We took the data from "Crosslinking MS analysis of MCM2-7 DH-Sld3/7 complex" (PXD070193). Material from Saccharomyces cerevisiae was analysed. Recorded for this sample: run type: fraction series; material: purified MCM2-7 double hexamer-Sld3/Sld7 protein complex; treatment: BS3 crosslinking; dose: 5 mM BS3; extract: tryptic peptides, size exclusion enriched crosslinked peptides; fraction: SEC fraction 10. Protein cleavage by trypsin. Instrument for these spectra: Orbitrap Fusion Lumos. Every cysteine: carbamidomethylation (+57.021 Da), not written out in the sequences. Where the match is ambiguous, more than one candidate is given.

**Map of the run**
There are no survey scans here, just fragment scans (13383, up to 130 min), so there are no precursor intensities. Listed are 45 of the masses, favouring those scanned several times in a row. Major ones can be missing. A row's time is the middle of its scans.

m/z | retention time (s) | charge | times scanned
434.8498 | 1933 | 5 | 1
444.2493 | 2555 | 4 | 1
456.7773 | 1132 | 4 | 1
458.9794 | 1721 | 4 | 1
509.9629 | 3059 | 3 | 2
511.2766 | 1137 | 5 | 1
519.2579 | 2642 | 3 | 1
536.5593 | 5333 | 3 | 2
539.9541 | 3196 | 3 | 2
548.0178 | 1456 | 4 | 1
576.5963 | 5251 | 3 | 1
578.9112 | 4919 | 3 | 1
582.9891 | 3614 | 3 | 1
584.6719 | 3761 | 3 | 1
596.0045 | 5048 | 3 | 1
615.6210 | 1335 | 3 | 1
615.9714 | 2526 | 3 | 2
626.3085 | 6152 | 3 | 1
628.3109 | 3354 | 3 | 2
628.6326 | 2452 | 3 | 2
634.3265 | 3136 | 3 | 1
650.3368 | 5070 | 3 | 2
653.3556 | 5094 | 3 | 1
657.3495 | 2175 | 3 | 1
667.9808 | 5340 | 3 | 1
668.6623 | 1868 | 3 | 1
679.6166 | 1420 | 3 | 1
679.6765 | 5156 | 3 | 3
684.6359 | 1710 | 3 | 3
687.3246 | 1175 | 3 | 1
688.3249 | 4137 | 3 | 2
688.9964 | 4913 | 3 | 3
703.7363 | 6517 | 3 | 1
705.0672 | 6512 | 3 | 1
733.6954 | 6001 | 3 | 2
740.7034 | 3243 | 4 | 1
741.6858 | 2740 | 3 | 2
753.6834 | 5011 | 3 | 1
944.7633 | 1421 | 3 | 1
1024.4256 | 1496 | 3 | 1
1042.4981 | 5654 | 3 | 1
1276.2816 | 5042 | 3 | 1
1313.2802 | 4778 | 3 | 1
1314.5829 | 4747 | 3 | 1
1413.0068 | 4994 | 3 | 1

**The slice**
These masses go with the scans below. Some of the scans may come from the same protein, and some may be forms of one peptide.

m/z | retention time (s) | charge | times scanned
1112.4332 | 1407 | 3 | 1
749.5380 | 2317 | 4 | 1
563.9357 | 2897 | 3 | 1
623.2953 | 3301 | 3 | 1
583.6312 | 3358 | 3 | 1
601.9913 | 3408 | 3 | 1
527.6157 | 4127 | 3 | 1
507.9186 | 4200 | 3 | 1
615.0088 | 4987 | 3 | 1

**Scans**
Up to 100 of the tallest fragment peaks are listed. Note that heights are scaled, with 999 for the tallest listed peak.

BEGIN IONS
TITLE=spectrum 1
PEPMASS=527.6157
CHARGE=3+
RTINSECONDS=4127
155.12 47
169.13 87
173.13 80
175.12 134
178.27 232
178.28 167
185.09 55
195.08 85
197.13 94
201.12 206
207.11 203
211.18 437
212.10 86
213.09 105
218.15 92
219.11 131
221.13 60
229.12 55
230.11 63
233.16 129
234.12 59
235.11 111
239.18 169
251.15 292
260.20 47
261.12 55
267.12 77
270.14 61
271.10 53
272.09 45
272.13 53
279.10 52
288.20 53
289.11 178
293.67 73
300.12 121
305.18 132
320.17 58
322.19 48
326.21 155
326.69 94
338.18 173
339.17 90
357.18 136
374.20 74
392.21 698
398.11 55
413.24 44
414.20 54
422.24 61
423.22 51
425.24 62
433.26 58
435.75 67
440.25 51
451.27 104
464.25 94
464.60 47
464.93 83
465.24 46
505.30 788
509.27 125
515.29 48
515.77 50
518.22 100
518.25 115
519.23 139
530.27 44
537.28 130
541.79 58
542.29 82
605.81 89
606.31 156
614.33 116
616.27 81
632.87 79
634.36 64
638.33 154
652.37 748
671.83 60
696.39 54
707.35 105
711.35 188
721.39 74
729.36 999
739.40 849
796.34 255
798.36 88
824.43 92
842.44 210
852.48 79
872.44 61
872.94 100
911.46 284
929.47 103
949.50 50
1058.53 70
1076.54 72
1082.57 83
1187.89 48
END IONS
Matched peaks: y2-NH3+ (201.12), int. SF-CO (207.11), y2+ (218.15), int. DL (229.12), int. SF (235.11), b2+ (251.15), int. YD (279.10), y3+ (305.18), b3-H2O+ (320.17), y6++ (326.69), b3+ (338.18), y4-H2O+ (374.20), y4+ (392.21), b4-H2O+ (433.26), b4+ (451.27), b8++ (465.24), y5+ (505.30), b5+ (614.33), y6-H2O+ (634.36), y6+ (652.37), b6-H2O+ (711.35), y7-H2O+ (721.39), b6+ (729.36), y7+ (739.40), b7-H2O+ (824.43), b7+ (842.44), y8+ (852.48), b8-H2O+ (911.46), b8+ (929.47), y9-H2O+ (949.50), b9-H2O+ (1058.53), b9+ (1076.54)
Call: LHSLYDLSFLSSAK
How sure: 0.99
Also possible: none
Source protein: Serine/threonine-protein kinase MEC1 (MEC1, P38111)

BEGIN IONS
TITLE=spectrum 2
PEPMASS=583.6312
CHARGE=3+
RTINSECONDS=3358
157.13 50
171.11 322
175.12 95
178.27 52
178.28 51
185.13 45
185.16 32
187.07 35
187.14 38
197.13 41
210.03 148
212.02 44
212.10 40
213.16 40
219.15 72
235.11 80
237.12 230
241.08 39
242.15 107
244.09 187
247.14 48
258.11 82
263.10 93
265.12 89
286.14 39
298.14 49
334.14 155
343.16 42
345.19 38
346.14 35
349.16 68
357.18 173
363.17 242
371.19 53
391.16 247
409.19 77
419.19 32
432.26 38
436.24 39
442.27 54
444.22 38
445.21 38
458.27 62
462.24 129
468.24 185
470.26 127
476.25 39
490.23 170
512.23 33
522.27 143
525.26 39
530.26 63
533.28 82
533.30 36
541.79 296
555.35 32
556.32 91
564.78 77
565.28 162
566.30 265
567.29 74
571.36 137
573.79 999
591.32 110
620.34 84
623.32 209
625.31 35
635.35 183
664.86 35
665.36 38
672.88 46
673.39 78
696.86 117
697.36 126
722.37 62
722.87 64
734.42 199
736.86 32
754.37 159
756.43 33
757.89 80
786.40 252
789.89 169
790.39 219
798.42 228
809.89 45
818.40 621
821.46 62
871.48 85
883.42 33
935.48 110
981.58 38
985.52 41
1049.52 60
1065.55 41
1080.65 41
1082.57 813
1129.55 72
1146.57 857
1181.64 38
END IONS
Matched peaks: b2+ (171.11), y1+ (175.12), int. AD (187.07), int. VP (197.13), int. PN (212.10), int. FV-CO (219.15), int. DF-CO (235.11), b3+ (242.15), int. GAD (244.09), int. FV (247.14), int. DF (263.10), int. ADF (334.14), y3-CH4SO+ (345.19), int. PNH (349.16), b4+ (357.18), int. GADF (391.16), y3+ (409.19), y7-CH4SO++ (436.24), y4-CH4SO+ (458.27), y7++ (468.24), int. PNHY (512.23), y4+ (522.27), y8++ (525.26), y9-CH4SO++ (541.79), y9-H2O++ (564.78), y9-NH3++ (565.28), y5-CH4SO+ (571.36), y9++ (573.79), y10-CH4SO++ (591.32), y10++ (623.32), int. PNHYI (625.31), y5+ (635.35), y11-CH4SO++ (664.86), y11-CH4SO++ isotope (665.36), y11++ (696.86), y11++ isotope (697.36), y12-CH4SO++ (722.37), y12-CH4SO++ isotope (722.87), y6-CH4SO+ (734.42), y12++ (754.37), y13-CH4SO++ (757.89), y14-CH4SO++ (786.40), y13++ (789.89), y13++ isotope (790.39), y6+ (798.42), y14-NH3++ (809.89), y14++ (818.40), y7-CH4SO+ (871.48), y7+ (935.48), y8-CH4SO+ (985.52), y8+ (1049.52), y9-CH4SO+ (1082.57), y9-NH3+ (1129.55), y9+ (1146.57), y10-CH4SO+ (1181.64)
Call: IGADFVPNHYILSM[+15.9949]R
How sure: 0.99
Also possible: none
Source protein: Serine/threonine-protein kinase MEC1 (MEC1, P38111)

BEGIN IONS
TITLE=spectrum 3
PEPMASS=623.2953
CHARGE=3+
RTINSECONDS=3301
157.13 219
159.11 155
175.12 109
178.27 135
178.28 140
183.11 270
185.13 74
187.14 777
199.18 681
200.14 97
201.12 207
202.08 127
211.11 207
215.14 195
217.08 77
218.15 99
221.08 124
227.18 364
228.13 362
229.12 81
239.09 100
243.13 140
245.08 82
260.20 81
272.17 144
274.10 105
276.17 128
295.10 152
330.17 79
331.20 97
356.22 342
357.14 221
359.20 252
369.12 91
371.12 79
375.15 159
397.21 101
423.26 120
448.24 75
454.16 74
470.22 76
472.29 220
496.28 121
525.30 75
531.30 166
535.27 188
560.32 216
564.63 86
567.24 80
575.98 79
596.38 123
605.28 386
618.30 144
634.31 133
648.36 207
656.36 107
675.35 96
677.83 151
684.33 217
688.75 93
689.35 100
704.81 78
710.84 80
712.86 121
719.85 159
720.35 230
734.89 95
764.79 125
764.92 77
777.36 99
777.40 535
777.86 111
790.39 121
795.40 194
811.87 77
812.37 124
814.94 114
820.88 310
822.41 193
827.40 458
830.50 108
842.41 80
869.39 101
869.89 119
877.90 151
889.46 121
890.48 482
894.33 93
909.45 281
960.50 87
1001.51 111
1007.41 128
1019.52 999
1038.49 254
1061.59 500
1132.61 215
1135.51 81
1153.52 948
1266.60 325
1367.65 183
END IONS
Matched peaks: a2+ (200.14), b2-NH3+ (211.11), b2+ (228.13), y2+ (260.20), int. SDA (274.10), int. TID (330.17), int. SDAT (375.15), y3+ (423.26), y4+ (560.32), y5+ (675.35), y11++ (684.33), y12-H2O++ (710.84), y12++ (719.85), y12++ isotope (720.35), y13++ (777.36), y13++ isotope (777.86), y14-H2O++ (811.87), b8-H2O+ (812.37), y14++ (820.88), y6+ (822.41), y15-NH3++ (869.39), y15-NH3++ isotope (869.89), y15++ (877.90), y7+ (909.45), y8+ (1038.49), y9-H2O+ (1135.51), y9+ (1153.52), y10+ (1266.60), y11+ (1367.65)
Call: LNSDATIDESFDHYIK
How sure: 0.99
Also possible: none
Source protein: Cell division control protein 6 (CDC6, P09119)

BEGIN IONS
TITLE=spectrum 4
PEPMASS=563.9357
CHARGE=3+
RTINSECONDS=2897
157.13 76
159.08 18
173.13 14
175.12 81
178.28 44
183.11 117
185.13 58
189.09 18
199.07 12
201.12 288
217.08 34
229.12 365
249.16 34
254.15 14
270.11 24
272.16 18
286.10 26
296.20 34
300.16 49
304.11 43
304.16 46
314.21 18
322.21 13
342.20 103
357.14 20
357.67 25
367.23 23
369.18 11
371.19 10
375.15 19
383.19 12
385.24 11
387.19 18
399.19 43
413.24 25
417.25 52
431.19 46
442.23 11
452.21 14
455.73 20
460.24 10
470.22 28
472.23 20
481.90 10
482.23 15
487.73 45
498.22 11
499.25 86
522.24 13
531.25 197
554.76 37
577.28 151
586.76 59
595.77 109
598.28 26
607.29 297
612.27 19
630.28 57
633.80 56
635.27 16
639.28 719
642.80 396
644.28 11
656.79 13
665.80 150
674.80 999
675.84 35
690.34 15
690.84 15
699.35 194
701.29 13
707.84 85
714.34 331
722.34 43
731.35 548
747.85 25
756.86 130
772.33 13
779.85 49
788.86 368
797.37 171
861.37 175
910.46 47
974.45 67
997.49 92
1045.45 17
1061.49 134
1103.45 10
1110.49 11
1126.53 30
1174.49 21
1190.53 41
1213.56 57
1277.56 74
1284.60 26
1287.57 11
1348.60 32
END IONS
Matched peaks: int. IA-CO (157.13), int. AS (159.08), y1+ (175.12), int. IA (185.13), int. SE-CO (189.09), int. SE-H2O (199.07), a2+ (201.12), int. SE (217.08), b2+ (229.12), int. IAS-H2O (254.15), int. IAS (272.16), int. SES-H2O (286.10), int. DIA (300.16), int. SES (304.11), y2+ (304.16), a3+ (314.21), b3+ (342.20), y5++ (357.67), int. ASES (375.15), a4+ (385.24), int. DIAS (387.19), y6-CH4SO++ (399.19), b4+ (413.24), y3+ (417.25), y6++ (431.19), y7-CH4SO++ (455.73), y7++ (487.73), y8-CH4SO++ (499.25), y8-H2O++ (522.24), y8++ (531.25), y4+ (577.28), y9-H2O++ (586.76), y9++ (595.77), y10-CH4SO++ (607.29), y10-H2O++ (630.28), y10++ (639.28), y11-CH4SO++ (642.80), y11-H2O++ (665.80), y11++ (674.80), y12-CH4SO++ (699.35), y5+ (714.34), y12-H2O++ (722.34), y12++ (731.35), y13-CH4SO++ (756.86), y13-H2O++ (779.85), y13++ (788.86), y6-CH4SO+ (797.37), y6+ (861.37), y7-CH4SO+ (910.46), y7+ (974.45), y8-CH4SO+ (997.49), y8+ (1061.49), y9-CH4SO+ (1126.53), y9+ (1190.53), y10-CH4SO+ (1213.56), y10+ (1277.56), y11-CH4SO+ (1284.60), y11+ (1348.60)
Call: LDIASESLM[+15.9949]HCLER
How sure: 0.99
Also possible: none
Source protein: Serine/threonine-protein kinase MEC1 (MEC1, P38111)

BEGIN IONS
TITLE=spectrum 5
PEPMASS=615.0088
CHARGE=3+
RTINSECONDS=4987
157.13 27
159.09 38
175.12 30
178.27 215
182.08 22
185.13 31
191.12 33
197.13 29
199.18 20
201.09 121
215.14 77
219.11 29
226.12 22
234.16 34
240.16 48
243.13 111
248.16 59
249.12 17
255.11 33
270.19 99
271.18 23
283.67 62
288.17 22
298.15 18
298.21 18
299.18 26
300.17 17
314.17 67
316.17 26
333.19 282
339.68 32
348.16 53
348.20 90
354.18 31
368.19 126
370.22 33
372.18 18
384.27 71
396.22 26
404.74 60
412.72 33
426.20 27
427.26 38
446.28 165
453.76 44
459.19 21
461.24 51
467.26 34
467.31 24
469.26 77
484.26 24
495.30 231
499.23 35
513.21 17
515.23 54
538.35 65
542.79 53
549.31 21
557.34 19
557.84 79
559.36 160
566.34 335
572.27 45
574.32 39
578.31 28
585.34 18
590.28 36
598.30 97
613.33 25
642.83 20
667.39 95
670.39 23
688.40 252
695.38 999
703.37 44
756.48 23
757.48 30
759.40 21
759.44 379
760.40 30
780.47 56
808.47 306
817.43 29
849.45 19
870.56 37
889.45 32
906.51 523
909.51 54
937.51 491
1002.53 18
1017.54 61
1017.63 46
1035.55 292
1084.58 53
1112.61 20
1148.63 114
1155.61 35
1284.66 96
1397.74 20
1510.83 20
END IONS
Matched peaks: W immonium (159.09), b3-H2O++ (175.12), int. FA-CO (191.12), int. AE (201.09), int. EL-CO (215.14), int. FA (219.11), int. PQ (226.12), int. EL (243.13), b4++ (248.16), b2+ (270.19), b5++ (283.67), int. LW (300.17), int. AEL (314.17), y2-NH3+ (316.17), y2+ (333.19), b6-NH3++ (339.68), int. EFA (348.16), b6++ (348.20), int. ELE (372.18), b7-NH3++ (396.22), b7++ (404.74), int. PQAE (426.20), int. AEIL (427.26), y3+ (446.28), y7++ (453.76), int. LEFA (461.24), a4+ (467.31), b8++ (469.26), b4+ (495.30), a5+ (538.35), b9++ (542.79), b5-NH3+ (549.31), y4+ (559.36), b5+ (566.34), b10++ (578.31), b11++ (642.83), a6+ (667.39), y5-H2O+ (670.39), y5+ (688.40), b6+ (695.38), y6+ (759.44), a7+ (780.47), b7+ (808.47), y7+ (906.51), a8+ (909.51), b8+ (937.51), y8-H2O+ (1017.54), y8+ (1035.55), b9+ (1084.58), y9+ (1148.63), b10+ (1155.61), b11+ (1284.66), b12+ (1397.74), b13+ (1510.83)
Call: RLPQAELEFAEILWK
How sure: 0.99
Also possible: none
Source protein: Serine/threonine-protein kinase MEC1 (MEC1, P38111)

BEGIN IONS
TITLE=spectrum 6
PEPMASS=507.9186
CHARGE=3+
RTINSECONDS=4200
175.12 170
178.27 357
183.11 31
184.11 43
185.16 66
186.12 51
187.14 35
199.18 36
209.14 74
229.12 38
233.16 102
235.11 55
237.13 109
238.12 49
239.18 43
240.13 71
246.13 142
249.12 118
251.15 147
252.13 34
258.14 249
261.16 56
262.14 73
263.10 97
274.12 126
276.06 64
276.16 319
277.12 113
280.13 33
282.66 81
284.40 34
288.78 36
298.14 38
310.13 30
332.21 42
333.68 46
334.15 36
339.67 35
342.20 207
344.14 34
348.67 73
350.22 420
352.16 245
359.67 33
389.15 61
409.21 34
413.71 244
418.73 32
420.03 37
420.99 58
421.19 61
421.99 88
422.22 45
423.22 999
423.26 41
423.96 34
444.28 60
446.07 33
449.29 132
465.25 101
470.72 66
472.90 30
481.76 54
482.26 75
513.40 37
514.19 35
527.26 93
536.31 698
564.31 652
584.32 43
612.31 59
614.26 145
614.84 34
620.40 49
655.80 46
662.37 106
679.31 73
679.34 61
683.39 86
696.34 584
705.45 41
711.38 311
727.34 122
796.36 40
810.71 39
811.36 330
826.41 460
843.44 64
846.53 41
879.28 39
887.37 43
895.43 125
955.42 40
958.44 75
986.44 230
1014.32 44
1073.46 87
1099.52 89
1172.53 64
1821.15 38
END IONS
Matched peaks: a2+ (185.16), int. HV-CO (209.14), int. LF-CO (233.16), int. DF-CO (235.11), int. HV (237.13), int. CL-CO (246.13), int. FE-CO (249.12), int. LH (251.15), y2-H2O+ (258.14), int. LF (261.16), int. DF (263.10), int. CL (274.12), int. DC (276.06), y2+ (276.16), int. FE (277.12), b5++ (282.66), b3-H2O+ (332.21), y5-H2O++ (339.67), y5++ (348.67), b3+ (350.22), int. HVD (352.16), int. DCL (389.15), b7++ (413.71), int. CLF (421.19), y3+ (423.22), b4+ (449.29), int. LHVD (465.25), y4+ (536.31), b5+ (564.31), y5-NH3+ (679.31), a6+ (683.39), y5+ (696.34), b6+ (711.38), y6+ (811.36), b7+ (826.41), y7+ (958.44), b8+ (986.44), y8+ (1073.46), b9+ (1099.52), y9+ (1172.53)
Call: VLHVDFDCLFEK
How sure: 0.99
Also possible: none
Source protein: Serine/threonine-protein kinase MEC1 (MEC1, P38111)

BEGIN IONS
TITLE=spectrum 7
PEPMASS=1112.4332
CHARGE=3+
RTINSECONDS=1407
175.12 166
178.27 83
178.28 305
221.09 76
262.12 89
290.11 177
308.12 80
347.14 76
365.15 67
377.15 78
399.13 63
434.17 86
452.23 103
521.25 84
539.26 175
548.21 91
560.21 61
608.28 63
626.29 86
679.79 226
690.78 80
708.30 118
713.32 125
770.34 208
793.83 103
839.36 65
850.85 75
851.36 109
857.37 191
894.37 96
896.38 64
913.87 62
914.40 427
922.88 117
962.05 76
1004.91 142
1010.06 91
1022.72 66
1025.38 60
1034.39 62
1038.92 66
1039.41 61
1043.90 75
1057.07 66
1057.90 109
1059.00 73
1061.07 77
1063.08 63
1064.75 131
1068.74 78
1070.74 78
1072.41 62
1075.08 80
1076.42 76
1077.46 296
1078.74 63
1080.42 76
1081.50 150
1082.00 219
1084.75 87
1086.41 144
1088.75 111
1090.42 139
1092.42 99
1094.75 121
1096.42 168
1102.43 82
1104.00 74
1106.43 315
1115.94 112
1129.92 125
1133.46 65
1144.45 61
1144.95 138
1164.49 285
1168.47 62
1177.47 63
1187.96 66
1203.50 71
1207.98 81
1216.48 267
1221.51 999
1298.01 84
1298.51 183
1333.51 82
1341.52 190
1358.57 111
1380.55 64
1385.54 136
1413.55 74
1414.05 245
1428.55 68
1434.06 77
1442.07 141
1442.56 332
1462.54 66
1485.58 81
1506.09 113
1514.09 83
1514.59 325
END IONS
Matched peaks: y1+ (175.12), int. YG (221.09), b3-H2O+ (290.11), b3+ (308.12), int. YGSG (365.15), b4-H2O+ (377.15), b5-H2O+ (434.17), y4+ (452.23), y5-H2O+ (521.25), y5+ (539.26), y6-H2O+ (608.28), y6+ (626.29), y14++ (679.79), y15++ (708.30), y7+ (713.32), y8+ (770.34), y18++ (793.83), y9-H2O+ (839.36), y20++ (850.85), y20++ isotope (851.36), y9+ (857.37), y21++ (894.37), y10-H2O+ (896.38), y22-H2O++ (913.87), y10+ (914.40), y22++ (922.88), y24-H2O++ (1038.92), y24-NH3++ (1039.41), y11+ (1077.46), b13-H3PO4+ (1086.41), y27++ (1133.46), y12+ (1164.49), y28-NH3++ (1168.47), y13-H2O+ (1203.50), y13+ (1221.51), y14+ (1358.57), y34-NH3++ (1462.54)
Call: SYGSGGSS[+79.9663]YGSGGGSYGSGGGGGGHGSYGSGSSSGGYR
How sure: 0.30
Also possible: SYGSGGSSYGS[+79.9663]GGGSYGSGGGGGGHGSYGSGSSSGGYR (confidence 0.20); SYGSGGS[+79.9663]SYGSGGGSYGSGGGGGGHGSYGSGSSSGGYR (confidence 0.20); SYGS[+79.9663]GGSSYGSGGGSYGSGGGGGGHGSYGSGSSSGGYR (confidence 0.10)
Too few site-determining ions to place the modification firmly.

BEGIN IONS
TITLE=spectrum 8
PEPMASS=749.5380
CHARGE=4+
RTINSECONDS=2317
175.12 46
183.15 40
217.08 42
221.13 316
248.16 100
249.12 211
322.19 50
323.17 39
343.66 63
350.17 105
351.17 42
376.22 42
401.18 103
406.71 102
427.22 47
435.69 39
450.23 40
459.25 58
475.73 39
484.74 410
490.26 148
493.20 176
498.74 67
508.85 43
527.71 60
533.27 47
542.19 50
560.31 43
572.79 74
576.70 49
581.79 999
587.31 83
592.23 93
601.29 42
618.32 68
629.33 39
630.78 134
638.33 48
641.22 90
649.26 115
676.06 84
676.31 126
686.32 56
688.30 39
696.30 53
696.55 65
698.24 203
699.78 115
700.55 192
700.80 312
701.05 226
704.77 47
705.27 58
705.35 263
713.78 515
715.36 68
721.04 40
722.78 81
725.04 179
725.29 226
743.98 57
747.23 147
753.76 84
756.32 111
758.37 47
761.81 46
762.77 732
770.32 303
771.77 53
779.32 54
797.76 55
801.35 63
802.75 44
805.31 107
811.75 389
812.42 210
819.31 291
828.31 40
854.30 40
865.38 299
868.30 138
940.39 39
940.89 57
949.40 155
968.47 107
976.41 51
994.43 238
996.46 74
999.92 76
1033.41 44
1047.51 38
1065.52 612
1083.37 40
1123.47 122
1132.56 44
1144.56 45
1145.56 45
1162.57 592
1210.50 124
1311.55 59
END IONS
Matched peaks: none made
Call: no reliable match

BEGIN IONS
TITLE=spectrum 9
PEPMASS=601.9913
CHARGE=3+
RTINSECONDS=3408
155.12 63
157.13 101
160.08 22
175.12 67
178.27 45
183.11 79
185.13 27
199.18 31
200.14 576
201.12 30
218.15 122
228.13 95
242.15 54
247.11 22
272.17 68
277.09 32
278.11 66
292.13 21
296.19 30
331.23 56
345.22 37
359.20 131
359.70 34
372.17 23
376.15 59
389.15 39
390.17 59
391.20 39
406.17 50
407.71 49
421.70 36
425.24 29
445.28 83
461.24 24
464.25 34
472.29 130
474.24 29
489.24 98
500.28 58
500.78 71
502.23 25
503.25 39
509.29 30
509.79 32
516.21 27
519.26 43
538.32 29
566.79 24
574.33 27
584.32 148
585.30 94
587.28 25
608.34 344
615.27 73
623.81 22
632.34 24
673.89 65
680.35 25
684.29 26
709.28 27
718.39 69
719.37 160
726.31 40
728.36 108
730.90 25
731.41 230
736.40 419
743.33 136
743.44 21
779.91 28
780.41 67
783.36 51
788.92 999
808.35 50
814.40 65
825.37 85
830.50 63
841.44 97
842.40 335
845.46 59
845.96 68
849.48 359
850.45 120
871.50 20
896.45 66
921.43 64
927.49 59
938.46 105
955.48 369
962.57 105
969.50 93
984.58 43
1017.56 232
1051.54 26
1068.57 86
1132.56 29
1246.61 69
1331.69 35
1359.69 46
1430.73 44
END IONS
Matched peaks: int. IA-CO (157.13), int. IA (185.13), a2+ (200.14), y2-NH3+ (201.12), y2+ (218.15), b2+ (228.13), int. LQ (242.15), int. YN (278.11), int. QY (292.13), y3+ (331.23), b6++ (372.17), int. YNI (391.20), int. QYN (406.17), b7++ (421.70), y7++ (425.24), y4+ (445.28), int. DDRE (516.21), int. LQYN (519.26), y5+ (608.34), y11++ (673.89), b11++ (680.35), y6-NH3+ (719.37), b6-NH3+ (726.31), y12++ (731.41), y6+ (736.40), b6+ (743.33), y13-H2O++ (779.91), y13-NH3++ (780.41), y13++ (788.92), a7+ (814.40), b7-NH3+ (825.37), b7+ (842.40), y14++ (845.46), y14++ isotope (845.96), y7+ (849.48), a8+ (927.49), b8-NH3+ (938.46), b8+ (955.48), y8+ (962.57), b9-NH3+ (1051.54), b9+ (1068.57), a11+ (1331.69), b11+ (1359.69)
Call: NIDDREVLLQYNIAK
How sure: 0.99
Also possible: none
Source protein: Serine/threonine-protein kinase MEC1 (MEC1, P38111)

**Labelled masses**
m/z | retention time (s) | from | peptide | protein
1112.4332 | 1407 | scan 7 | SYGSGGSS[+79.9663]YGSGGGSYGSGGGGGGHGSYGSGSSSGGYR (only a guess) | -
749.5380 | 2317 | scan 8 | unknown | -
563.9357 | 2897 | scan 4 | LDIASESLM[+15.9949]HCLER | MEC1
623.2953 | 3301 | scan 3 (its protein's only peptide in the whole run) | LNSDATIDESFDHYIK | CDC6 (rests on one peptide)
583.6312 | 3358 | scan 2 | IGADFVPNHYILSM[+15.9949]R | MEC1
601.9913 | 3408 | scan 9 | NIDDREVLLQYNIAK | MEC1
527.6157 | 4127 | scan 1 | LHSLYDLSFLSSAK | MEC1
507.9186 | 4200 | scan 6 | VLHVDFDCLFEK | MEC1
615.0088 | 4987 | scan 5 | RLPQAELEFAEILWK | MEC1

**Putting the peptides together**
- Scans 1, 2, 4, 5, 6 and 9: 6 peptides of Serine/threonine-protein kinase MEC1 (MEC1, P38111). These scans cover residues 1563-1577, 1624-1637, 1656-1670, 1703-1731 and 2239-2250 of its 2368 residues.